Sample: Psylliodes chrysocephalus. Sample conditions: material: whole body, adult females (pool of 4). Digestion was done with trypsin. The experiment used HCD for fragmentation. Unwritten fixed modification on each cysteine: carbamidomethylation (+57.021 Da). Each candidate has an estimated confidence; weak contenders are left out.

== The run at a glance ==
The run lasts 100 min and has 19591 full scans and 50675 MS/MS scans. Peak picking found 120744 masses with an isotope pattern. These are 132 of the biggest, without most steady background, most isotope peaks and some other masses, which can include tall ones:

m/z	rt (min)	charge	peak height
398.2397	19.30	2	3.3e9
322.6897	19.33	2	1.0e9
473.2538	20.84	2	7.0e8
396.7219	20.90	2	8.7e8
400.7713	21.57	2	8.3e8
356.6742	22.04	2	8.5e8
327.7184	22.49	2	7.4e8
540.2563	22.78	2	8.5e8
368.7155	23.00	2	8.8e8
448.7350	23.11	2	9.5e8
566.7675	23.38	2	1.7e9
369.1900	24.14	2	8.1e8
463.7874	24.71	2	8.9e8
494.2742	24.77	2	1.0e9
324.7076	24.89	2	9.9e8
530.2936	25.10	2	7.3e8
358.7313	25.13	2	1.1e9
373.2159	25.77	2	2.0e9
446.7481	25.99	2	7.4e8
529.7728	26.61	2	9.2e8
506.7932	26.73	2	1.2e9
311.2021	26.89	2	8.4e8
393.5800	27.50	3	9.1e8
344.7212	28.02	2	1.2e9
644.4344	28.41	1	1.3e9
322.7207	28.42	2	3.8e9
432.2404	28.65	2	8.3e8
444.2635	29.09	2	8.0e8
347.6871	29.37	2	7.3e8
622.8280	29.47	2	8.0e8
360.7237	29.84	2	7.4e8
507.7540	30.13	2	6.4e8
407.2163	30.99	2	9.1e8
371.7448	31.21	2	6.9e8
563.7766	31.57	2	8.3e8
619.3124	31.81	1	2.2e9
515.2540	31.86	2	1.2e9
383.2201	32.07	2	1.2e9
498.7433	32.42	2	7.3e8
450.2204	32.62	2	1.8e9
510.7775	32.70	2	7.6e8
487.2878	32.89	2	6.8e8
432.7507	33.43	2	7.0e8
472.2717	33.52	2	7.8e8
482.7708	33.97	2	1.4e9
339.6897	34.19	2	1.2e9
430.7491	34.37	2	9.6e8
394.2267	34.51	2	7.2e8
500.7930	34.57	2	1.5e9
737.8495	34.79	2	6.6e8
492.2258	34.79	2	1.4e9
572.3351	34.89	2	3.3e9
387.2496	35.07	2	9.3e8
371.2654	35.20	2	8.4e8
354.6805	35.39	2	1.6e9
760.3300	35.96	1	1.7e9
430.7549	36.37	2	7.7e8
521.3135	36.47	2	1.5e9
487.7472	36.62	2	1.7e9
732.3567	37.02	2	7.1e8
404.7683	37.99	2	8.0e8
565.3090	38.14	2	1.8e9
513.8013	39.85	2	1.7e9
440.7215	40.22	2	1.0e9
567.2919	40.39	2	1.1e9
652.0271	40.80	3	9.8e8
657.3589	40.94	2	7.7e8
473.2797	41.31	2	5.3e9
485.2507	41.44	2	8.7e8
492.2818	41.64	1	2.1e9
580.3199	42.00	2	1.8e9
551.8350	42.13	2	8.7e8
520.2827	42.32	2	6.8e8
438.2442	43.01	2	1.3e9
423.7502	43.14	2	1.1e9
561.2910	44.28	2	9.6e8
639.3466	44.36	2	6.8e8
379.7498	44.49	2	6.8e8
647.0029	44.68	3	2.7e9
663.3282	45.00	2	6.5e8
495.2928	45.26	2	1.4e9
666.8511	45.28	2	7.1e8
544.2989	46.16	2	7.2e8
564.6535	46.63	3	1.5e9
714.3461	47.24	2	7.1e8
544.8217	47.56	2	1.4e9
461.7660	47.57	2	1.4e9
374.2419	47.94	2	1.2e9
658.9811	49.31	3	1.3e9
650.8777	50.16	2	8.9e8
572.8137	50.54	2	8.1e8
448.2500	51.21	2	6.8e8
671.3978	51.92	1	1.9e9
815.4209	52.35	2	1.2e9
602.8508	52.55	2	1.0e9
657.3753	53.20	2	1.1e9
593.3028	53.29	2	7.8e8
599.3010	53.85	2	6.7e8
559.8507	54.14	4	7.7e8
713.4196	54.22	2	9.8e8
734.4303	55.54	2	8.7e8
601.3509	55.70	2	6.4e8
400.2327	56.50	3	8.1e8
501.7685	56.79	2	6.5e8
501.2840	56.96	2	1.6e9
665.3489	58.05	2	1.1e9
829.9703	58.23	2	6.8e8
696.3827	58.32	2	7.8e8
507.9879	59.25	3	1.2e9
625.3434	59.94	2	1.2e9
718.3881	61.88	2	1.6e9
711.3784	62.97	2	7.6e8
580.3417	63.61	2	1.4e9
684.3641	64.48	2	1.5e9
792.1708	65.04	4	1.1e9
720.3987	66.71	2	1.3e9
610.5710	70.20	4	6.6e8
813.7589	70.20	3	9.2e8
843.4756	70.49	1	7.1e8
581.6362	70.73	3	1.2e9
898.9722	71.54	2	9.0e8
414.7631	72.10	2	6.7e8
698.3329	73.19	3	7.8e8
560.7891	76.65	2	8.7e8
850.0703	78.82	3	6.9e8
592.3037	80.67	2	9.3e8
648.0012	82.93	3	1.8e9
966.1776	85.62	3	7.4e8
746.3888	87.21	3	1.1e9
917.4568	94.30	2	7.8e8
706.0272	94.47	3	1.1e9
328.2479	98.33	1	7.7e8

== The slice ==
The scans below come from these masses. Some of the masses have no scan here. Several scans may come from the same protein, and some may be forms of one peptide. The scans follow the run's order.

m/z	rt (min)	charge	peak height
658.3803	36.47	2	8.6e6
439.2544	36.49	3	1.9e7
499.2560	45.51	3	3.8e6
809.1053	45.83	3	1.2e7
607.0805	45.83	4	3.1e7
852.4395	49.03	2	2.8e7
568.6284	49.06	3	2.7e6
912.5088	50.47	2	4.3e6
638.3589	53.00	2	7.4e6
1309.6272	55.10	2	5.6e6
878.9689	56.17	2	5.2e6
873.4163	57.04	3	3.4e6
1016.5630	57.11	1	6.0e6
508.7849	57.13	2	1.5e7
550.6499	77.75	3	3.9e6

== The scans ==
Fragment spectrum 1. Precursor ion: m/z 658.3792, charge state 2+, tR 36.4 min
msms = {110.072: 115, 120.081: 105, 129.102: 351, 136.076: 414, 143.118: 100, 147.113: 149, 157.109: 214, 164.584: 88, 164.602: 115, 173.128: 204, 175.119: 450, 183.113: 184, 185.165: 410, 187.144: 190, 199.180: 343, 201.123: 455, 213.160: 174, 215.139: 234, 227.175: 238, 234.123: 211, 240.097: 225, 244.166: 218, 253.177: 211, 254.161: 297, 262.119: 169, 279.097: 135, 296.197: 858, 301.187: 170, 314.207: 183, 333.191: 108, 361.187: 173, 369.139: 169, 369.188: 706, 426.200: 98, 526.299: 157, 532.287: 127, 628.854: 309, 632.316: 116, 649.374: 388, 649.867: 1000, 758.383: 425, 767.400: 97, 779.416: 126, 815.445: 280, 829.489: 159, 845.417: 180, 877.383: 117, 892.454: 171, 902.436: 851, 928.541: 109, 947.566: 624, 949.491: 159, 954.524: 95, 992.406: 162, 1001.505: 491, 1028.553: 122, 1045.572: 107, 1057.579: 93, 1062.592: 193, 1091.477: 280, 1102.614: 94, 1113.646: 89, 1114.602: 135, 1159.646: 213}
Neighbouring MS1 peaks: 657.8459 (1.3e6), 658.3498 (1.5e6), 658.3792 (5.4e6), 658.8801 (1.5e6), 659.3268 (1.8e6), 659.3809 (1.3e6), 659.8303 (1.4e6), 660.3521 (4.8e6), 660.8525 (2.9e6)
Matched peaks: p-NH3^2 (649.87), b3 (369.19), y8 (947.57), y1 (175.12), imm(Y) (136.08), p-H2O^2 (649.37), b2 (254.16), b7 (815.45), y1-H2O (157.11), y10 (1159.65), y9 (1062.59), b9 (1028.55), y9-NH3 (1045.57)
First choice: RPDGIYIVNLR
Estimated confidence: confident
Protein: Small ribosomal subunit protein uS2 (PSYICH_LOCUS10625, A0A9P0GHB9)
Probable co-eluting peptide: VTIVGSPEAQWK, 2+, precursor 657.86. Ions: y1 (147.11), b2 (201.12), b3 (314.21), y2 (333.19), y4 (532.29), y6 (758.38), y7 (845.42), y8 (902.44), y9 (1001.51)

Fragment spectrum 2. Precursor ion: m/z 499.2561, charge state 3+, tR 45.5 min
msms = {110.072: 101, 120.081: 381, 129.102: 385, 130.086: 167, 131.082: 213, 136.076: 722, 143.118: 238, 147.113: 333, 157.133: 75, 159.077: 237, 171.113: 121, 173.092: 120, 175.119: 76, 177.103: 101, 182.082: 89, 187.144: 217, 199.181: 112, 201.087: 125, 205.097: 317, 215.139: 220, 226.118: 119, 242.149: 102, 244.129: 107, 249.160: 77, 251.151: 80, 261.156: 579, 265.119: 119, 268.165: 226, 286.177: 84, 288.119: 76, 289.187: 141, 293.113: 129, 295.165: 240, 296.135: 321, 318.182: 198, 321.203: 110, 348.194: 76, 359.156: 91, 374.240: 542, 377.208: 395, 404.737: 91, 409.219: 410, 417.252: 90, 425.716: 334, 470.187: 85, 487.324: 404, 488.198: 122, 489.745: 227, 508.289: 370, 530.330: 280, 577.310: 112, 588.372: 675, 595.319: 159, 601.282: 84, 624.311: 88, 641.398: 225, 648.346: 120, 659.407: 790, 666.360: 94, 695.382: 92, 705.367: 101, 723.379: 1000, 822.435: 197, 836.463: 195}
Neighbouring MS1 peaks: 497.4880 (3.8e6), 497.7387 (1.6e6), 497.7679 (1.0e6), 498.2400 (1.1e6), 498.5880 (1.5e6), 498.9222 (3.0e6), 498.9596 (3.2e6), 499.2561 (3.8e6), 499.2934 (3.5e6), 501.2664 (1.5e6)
Matched peaks: no assignments
First choice: not identified
Part of the spectrum fits: SAHLVSAGLATLLNK, 3+, precursor 498.96. Ions: y1 (147.11), b2 (159.08), y2 (261.16), b3 (296.14), y3 (374.24), b4 (409.22), y4 (487.32), b5 (508.29), y5 (588.37), b6 (595.32), y6 (659.41), b7 (666.36), b8 (723.38), b9 (836.46)

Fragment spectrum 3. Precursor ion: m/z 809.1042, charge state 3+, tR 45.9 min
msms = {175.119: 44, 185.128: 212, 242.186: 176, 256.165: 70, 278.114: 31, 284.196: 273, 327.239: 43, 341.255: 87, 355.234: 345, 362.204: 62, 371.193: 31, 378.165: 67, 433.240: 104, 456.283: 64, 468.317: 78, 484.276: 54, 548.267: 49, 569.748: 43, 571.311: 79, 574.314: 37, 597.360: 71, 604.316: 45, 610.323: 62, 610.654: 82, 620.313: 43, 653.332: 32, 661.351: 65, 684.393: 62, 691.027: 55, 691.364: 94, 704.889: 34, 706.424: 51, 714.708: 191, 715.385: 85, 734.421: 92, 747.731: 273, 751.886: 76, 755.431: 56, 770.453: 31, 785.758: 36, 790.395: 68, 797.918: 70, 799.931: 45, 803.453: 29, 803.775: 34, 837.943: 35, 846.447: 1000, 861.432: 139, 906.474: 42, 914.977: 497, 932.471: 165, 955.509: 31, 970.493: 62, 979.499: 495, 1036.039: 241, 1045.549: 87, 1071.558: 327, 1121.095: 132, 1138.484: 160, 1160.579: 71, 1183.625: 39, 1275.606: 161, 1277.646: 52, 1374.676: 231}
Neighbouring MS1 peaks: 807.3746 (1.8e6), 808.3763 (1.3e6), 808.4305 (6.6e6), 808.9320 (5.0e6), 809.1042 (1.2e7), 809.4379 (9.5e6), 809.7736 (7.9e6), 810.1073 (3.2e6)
Matched peaks: y15^2 (846.45), y16^2 (914.98), y17^2 (979.50), b4 (355.23), y19^2 (1071.56), b3 (284.20), y20^3 (747.73), y18^2 (1036.04), b2 (185.13), y19^3 (714.71), y8-H2O (932.47), y20^2 (1121.10), b7 (734.42), y9-H2O (1045.55), b5 (468.32), b6 (597.36), y14^2 (797.92), y17-H2O^2 (970.49), a7 (706.42), y1 (175.12), a4 (327.24), y5 (620.31), y12^2 (704.89)
First choice: AIVAIEHPGEVFVISSRPYGQR
Estimated confidence: fairly confident
Protein: Small ribosomal subunit protein uS2 (PSYICH_LOCUS10625, A0A9P0GHB9)

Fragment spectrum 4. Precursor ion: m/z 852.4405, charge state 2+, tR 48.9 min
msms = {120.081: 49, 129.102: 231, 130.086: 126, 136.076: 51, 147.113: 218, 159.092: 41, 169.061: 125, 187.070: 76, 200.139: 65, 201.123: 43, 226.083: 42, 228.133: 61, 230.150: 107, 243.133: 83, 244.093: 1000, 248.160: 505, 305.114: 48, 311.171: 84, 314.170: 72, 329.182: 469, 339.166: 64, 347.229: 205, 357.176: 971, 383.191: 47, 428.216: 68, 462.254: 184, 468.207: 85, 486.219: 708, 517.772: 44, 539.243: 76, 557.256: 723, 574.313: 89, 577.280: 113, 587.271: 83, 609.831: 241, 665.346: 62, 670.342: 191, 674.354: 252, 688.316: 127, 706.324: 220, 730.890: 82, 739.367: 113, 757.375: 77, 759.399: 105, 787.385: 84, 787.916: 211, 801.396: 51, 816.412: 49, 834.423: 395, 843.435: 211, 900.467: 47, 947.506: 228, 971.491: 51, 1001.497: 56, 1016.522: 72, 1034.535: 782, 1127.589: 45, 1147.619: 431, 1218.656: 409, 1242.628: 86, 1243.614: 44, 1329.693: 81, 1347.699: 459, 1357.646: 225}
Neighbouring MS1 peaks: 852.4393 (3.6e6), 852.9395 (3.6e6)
Matched peaks: b3 (244.09), b4 (357.18), y9 (1034.54), b6 (557.26), b5 (486.22), y2 (248.16), a4 (329.18), y12 (1347.70), y10 (1147.62), y11 (1218.66), y7 (834.42), y12^2 (674.35), y11^2 (609.83), y1-H2O (129.10), y8 (947.51), b13 (1357.65), y6 (706.32), y1 (147.11), y15^2 (787.92), p-H2O^2 (843.44), y3 (347.23), b7 (670.34), y4 (462.25), y6-H2O (688.32), y1-NH3 (130.09), b2-H2O (169.06), y5 (577.28), b8-H2O (739.37), y2-H2O (230.15), y14^2 (759.40), y10^2 (574.31), b12 (1242.63), b5-H2O (468.21), int. IE (243.13), y13^2 (730.89), y12-H2O (1329.69), b8 (757.38), b6-H2O (539.24), b2 (187.07), int. IEA (314.17), y9-H2O (1016.52), b4-H2O (339.17), y12-H2O^2 (665.35), int. GGI (228.13), y7-H2O (816.41), b11 (1127.59), y9^2 (517.77), int. LS (201.12), b3-H2O (226.08)
First choice: [Acetyl]-SGGIEALSLKEDDVTK
Estimated confidence: confident
Protein: Small ribosomal subunit protein uS2 (PSYICH_LOCUS10625, A0A9P0GHB9)

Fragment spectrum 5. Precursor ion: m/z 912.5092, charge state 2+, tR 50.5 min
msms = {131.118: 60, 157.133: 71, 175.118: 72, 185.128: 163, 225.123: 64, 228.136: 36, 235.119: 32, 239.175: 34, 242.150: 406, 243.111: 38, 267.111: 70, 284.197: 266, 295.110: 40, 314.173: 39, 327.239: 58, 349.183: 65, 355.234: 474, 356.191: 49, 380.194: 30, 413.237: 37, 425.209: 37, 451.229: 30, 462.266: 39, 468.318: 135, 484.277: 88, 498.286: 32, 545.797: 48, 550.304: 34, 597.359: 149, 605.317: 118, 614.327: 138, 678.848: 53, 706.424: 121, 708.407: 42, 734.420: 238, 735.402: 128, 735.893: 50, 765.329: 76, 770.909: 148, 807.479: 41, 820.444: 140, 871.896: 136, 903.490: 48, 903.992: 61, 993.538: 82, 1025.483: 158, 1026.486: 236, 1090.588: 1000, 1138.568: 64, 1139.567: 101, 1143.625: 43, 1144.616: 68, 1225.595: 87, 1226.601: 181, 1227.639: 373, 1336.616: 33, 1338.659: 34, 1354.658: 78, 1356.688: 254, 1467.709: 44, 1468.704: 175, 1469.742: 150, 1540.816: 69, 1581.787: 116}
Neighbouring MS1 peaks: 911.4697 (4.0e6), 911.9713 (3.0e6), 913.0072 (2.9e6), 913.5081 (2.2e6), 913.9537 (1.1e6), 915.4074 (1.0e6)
Against scan 3, the neutral mass is about 601.29 Da lighter. The peaks in common include scan 3's b2, b3, b4, b5, b6, b7 and y1. Moved by the same mass, divided by the ion's charge: scan 3's y15^2 to 545.80 (y10^2 here), y16^2 to 614.33 (y11^2 here), y17^2 to 678.85 (y12^2 here), y19^2 to 770.91 (y14^2 here), y20^2 to 820.44 (y15^2 here).
Matched peaks: y10 (1090.59), b4 (355.23), y11 (1227.64), b3 (284.20), y12 (1356.69), b7 (734.42), b2 (185.13), b6 (597.36), y14^2 (770.91), y15^2 (820.44), y11^2 (614.33), b5 (468.32), a7 (706.42), y11-H2O^2 (605.32), y9 (993.54), y1 (175.12), a2 (157.13), int. EH (267.11), y14 (1540.82), y3 (349.18), p-NH3^2 (903.99), a4 (327.24), y12^2 (678.85), p-H2O^2 (903.49), y10^2 (545.80), y6 (708.41), y7 (807.48), int. AIE (314.17), y4 (462.27), int. VAIE (413.24), int. HP (235.12), int. AIEH (451.23), int. IEH (380.19)
First choice: AIVAIEHPGEVFVISSR
Estimated confidence: confident
Protein: Small ribosomal subunit protein uS2 (PSYICH_LOCUS10625, A0A9P0GHB9)

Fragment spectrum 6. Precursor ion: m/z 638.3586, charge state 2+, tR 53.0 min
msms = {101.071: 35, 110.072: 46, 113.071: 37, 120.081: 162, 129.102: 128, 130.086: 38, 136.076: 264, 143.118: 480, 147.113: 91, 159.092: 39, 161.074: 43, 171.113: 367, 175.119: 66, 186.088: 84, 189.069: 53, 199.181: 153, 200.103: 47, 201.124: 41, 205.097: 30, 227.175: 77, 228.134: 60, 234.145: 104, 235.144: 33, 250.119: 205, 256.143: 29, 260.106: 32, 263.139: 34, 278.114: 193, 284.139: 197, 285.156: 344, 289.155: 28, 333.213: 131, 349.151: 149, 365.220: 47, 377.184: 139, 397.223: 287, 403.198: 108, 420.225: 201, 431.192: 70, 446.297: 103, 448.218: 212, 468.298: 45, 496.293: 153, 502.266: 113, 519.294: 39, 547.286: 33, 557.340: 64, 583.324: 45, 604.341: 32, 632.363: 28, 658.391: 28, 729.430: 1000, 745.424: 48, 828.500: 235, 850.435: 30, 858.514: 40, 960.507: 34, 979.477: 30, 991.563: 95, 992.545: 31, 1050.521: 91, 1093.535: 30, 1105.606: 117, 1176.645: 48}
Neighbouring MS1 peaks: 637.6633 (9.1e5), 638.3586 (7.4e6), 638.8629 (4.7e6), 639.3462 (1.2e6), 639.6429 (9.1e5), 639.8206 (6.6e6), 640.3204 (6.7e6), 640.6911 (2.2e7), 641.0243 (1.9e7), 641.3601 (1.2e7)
Matched peaks: y6 (729.43), a2 (143.12), b2 (171.11), b3 (285.16), int. PWI (397.22), imm(Y) (136.08), y7 (828.50), b4 (448.22), int. NY-CO (250.12), a4 (420.23), int. PW (284.14), int. NY (278.11), int. VPWI (496.29), int. ANY (349.15), int. NYV (377.18), y3 (333.21), y1-H2O (129.10), y9 (1105.61), y2 (234.15), y4 (446.30), y8 (991.56), y1 (147.11), int. AN (186.09), b4-NH3 (431.19), y10 (1176.65), y6^2 (365.22), int. PWIVS (583.32), imm(W) (159.09), a5 (519.29), y1-NH3 (130.09), int. YV (263.14), int. YV-CO (235.14), b5 (547.29), int. PW-CO (256.14)
First choice: VANYVPWIVSK
Estimated confidence: confident
Protein: CLIP domain-containing serine protease (PSYICH_LOCUS10416, A0A9P0D596)

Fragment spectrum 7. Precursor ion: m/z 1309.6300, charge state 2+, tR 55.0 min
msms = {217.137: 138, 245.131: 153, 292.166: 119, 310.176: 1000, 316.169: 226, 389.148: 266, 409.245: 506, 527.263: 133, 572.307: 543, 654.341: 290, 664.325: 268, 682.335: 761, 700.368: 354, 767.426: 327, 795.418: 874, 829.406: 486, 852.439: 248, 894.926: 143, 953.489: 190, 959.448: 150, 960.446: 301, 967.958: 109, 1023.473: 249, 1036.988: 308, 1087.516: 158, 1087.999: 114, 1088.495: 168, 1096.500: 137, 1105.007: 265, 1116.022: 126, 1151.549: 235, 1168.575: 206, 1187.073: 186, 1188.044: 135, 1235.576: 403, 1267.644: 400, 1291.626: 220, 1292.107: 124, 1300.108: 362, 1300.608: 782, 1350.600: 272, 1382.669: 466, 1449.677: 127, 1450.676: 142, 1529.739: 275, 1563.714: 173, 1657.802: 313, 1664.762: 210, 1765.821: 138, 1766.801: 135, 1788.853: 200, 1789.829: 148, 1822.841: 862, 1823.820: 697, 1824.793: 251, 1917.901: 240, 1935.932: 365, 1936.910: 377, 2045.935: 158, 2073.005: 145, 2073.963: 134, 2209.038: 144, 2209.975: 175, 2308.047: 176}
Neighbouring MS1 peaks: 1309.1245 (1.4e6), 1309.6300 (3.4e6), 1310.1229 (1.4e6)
Matched peaks: y2 (310.18), b8 (795.42), y15 (1822.84), p-NH3^2 (1300.61), b7 (682.34), y4 (572.31), y3 (409.25), y6 (829.41), b14 (1382.67), y9 (1235.58), b13 (1267.64), y16 (1935.93), p-H2O^2 (1300.11), y5 (700.37), a8 (767.43), b16 (1657.80), y17^2 (1036.99), y7 (960.45), a7 (654.34), b15 (1529.74), y10 (1350.60), b7-H2O (664.33), int. QME (389.15), b20^2 (1105.01), b19^2 (1023.47), b9 (852.44), b18 (1917.90), y20^2 (1151.55), b3 (316.17), y13 (1664.76), b12 (1168.58), b17 (1788.85), b10 (953.49), y21^2 (1187.07), b21 (2308.05), y12 (1563.71), y8 (1088.50), y18^2 (1087.52), b19 (2045.94), b2 (245.13), b18^2 (959.45), y17 (2073.01), b20 (2209.04), b17^2 (894.93), y11 isotope (1450.68), a2 (217.14), y14 (1765.82), b20-NH3^2 (1096.50), b6-H2O (527.26), y11 (1449.68), y19^2 (1116.02), y2-H2O (292.17)
First choice: MLAAGTHLGTTNVDFQMEQYVYK picked at isotope +1
Estimated confidence: confident
Protein: Small ribosomal subunit protein uS2 (PSYICH_LOCUS10625, A0A9P0GHB9)

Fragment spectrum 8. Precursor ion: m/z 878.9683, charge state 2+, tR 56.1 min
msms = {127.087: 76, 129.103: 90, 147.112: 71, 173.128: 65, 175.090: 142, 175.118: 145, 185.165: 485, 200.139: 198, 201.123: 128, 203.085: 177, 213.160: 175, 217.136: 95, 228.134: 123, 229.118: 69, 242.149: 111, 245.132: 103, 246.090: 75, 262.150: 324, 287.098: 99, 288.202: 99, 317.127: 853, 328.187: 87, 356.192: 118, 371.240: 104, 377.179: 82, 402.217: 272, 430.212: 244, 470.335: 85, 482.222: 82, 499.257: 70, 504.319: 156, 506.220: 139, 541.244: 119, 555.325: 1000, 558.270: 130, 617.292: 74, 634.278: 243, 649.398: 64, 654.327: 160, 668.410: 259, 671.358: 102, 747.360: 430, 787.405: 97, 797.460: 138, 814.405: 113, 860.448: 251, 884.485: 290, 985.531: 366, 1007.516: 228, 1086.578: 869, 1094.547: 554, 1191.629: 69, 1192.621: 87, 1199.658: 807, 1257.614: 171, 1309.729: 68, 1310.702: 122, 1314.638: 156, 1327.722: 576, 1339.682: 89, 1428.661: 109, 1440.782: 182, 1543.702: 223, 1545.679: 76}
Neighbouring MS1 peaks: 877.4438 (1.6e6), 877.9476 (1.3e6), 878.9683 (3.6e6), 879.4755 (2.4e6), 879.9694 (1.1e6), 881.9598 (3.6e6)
Matched peaks: y5 (555.33), y10 (1086.58), b3 (317.13), y11 (1199.66), y12 (1327.72), y9 (985.53), y8 (884.49), a4 (402.22), y6 (668.41), b4 (430.21), int. NI-CO (200.14), b2 (203.09), b6-NH3 (654.33), y1 (175.12), a2 (175.09), b5 (558.27), int. NI (228.13), y12-NH3 (1310.70), b5-NH3 (541.24), int. NIQ (356.19), int. IQ (242.15), y3 (371.24), b6 (671.36), int. MN (246.09)
First choice: AMNIQLTTSEIPSPVR
Estimated confidence: confident
Protein: RRM domain-containing protein (PSYICH_LOCUS11240, A0A9P0GEW9)

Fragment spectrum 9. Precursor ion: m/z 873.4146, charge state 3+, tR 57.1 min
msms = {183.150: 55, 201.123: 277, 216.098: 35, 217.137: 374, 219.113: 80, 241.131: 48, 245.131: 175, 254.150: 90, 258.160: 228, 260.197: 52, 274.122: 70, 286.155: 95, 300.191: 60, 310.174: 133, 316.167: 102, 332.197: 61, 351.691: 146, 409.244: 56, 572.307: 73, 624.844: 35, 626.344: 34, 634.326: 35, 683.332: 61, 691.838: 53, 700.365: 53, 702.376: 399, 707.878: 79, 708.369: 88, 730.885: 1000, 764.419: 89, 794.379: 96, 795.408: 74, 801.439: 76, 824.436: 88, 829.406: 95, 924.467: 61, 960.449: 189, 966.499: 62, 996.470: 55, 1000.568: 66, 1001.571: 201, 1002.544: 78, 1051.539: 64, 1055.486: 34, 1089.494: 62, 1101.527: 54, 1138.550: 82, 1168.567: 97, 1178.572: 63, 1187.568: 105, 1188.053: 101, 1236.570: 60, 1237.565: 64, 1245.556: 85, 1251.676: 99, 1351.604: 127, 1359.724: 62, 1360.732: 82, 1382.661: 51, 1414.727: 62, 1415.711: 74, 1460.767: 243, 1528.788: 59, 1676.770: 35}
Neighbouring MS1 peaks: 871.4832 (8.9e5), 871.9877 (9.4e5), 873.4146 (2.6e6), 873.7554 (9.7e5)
Matched peaks: a2 (217.14), y7 (960.45), b2 (245.13), y2 (310.17), y10 (1351.60), y21^2 (1187.57), b3 (316.17), b12 (1168.57), y6 (829.41), b8 (795.41), y4 (572.31), y9 isotope (1237.57), y8 (1089.49), y5-NH3 (683.33), y9 (1236.57), y3 (409.24), b14^2 (691.84), y5 (700.37), b14 (1382.66), b13^2 (634.33)
First choice: MLAAGTHLGTTNVDFQ[Deamidated]MEQYVYK
Estimated confidence: confident
Protein: Small ribosomal subunit protein uS2 (PSYICH_LOCUS10625, A0A9P0GHB9)

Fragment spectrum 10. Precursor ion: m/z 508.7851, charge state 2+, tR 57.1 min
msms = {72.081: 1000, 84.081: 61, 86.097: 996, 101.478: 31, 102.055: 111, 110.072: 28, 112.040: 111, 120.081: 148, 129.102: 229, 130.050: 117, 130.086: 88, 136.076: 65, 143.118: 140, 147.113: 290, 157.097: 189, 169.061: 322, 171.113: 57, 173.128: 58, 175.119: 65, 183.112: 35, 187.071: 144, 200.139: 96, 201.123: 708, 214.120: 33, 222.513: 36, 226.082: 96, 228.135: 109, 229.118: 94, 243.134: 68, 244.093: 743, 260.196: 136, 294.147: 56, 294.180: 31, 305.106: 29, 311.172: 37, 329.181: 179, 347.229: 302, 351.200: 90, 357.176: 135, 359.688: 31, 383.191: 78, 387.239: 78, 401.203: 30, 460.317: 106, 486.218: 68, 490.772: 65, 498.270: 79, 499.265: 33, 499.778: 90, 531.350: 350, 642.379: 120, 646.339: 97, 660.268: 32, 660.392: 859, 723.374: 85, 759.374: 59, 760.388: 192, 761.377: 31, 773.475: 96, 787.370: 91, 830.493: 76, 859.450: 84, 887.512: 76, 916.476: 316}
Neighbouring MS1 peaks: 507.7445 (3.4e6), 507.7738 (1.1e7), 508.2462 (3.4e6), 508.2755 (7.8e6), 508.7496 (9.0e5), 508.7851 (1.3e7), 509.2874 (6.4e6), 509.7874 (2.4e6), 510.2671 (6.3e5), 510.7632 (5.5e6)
Against scan 4, this peptide measures about 687.31 Da lighter. Shared peaks include scan 4's b2, b3, b4, b5 and y1. Shifted by that mass, divided by the ion's charge: that scan's y8 to 260.20 (y2 here), y9 to 347.23 (y3 here), y11 to 531.35 (y5 here), y12 to 660.39 (y6 here), y13^2 to 387.24 (y7^2 here).
Matched peaks: imm(L/I) (86.10), y6 (660.39), b3 (244.09), int. LS (201.12), y5 (531.35), b2-H2O (169.06), y3 (347.23), y1 (147.11), y1-H2O (129.10), a4 (329.18), b2 (187.07), int. GI-CO (143.12), y2 (260.20), b4 (357.18), y6-H2O (642.38), b1 (130.05), a1 (102.06), int. GGI (228.14), y7 (773.48), b3-H2O (226.08), p-H2O^2 (499.78), y1-NH3 (130.09), y7^2 (387.24), y8 (830.49), y9 (887.51), b5 (486.22), int. IE (243.13), imm(K-NH3) (84.08), int. LS-CO (173.13), int. GI (171.11), int. LS-H2O (183.11), int. EALS (401.20)
First choice: [Acetyl]-SGGIEALSLK
Estimated confidence: confident
Protein: Small ribosomal subunit protein uS2 (PSYICH_LOCUS10625, A0A9P0GHB9)

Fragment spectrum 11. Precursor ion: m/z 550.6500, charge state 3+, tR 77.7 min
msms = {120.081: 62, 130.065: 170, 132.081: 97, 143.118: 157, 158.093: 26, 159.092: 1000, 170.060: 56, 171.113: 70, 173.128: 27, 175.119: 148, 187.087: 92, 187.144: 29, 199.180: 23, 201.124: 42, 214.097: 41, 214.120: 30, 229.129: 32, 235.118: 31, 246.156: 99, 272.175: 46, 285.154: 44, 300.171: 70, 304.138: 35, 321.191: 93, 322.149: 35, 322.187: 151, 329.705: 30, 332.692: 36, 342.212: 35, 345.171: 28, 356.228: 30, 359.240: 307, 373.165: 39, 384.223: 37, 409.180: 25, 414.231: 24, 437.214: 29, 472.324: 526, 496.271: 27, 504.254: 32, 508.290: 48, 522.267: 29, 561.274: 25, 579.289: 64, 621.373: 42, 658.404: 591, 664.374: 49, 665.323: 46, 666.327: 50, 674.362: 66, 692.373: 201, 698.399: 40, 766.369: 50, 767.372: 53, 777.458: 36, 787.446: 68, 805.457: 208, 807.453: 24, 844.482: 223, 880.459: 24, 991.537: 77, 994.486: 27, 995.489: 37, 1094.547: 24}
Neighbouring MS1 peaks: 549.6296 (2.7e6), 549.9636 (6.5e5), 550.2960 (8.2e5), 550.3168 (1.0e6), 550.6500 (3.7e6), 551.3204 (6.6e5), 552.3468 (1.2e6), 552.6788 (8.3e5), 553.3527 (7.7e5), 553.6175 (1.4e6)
Matched peaks: imm(W) (159.09), y5 (658.40), y4 (472.32), y3 (359.24), y6 (844.48), b8 (805.46), b7 (692.37), int. IG-CO (143.12), y1 (175.12), y2 (246.16), y5-NH3^2 (321.19), b9 (991.54), int. IG (171.11), int. LW (300.17), b8-H2O (787.45), b7-H2O (674.36), b6 (579.29), a7 (664.37), int. LW-CO (272.18), int. SI (201.12), int. WW (373.17), a8 (777.46), b3 (322.15), b3-H2O (304.14), y3-NH3 (342.21), y2-NH3 (229.13), b5-H2O (504.25), int. PH (235.12), y5^2 (329.71), b5 (522.27), int. WW-CO (345.17), b9^2 (496.27), int. SI-CO (173.13), y1-NH3 (158.09), b4 (409.18), b6-H2O (561.27), y6-NH3^2 (414.23)
First choice: SPHSIGLLWWLLAR picked at isotope +1
Estimated confidence: confident
Protein: Small ribosomal subunit protein uS2 (PSYICH_LOCUS10625, A0A9P0GHB9)

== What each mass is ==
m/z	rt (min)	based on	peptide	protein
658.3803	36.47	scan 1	RPDGIYIVNLR	Small ribosomal subunit protein uS2 (A0A9P0GHB9)
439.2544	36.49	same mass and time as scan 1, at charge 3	RPDGIYIVNLR	Small ribosomal subunit protein uS2 (A0A9P0GHB9)
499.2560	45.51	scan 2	unknown	-
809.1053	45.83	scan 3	AIVAIEHPGEVFVISSRPYGQR	Small ribosomal subunit protein uS2 (A0A9P0GHB9)
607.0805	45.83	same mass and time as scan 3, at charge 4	AIVAIEHPGEVFVISSRPYGQR	Small ribosomal subunit protein uS2 (A0A9P0GHB9)
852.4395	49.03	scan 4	[Acetyl]-SGGIEALSLKEDDVTK	Small ribosomal subunit protein uS2 (A0A9P0GHB9)
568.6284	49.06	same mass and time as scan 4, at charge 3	[Acetyl]-SGGIEALSLKEDDVTK	Small ribosomal subunit protein uS2 (A0A9P0GHB9)
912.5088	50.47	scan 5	AIVAIEHPGEVFVISSR	Small ribosomal subunit protein uS2 (A0A9P0GHB9)
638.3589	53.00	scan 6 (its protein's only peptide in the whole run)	VANYVPWIVSK	CLIP domain-containing serine protease (A0A9P0D596) (rests on one peptide)
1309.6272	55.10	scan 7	MLAAGTHLGTTNVDFQMEQYVYK picked at isotope +1	Small ribosomal subunit protein uS2 (A0A9P0GHB9)
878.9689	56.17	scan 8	AMNIQLTTSEIPSPVR	RRM domain-containing protein (A0A9P0GEW9)
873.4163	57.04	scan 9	MLAAGTHLGTTNVDFQ[Deamidated]MEQYVYK	Small ribosomal subunit protein uS2 (A0A9P0GHB9)
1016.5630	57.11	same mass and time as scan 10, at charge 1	[Acetyl]-SGGIEALSLK	Small ribosomal subunit protein uS2 (A0A9P0GHB9)
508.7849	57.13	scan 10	[Acetyl]-SGGIEALSLK	Small ribosomal subunit protein uS2 (A0A9P0GHB9)
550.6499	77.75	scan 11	SPHSIGLLWWLLAR picked at isotope +1	Small ribosomal subunit protein uS2 (A0A9P0GHB9)

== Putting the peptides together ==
- Scans 1, 3, 4, 5, 7, 9, 10 and 11: 7 peptides of Small ribosomal subunit protein uS2 (PSYICH_LOCUS10625, A0A9P0GHB9). These scans cover residues 2-40, 42-52, 64-85 and 167-180 of its 302 residues.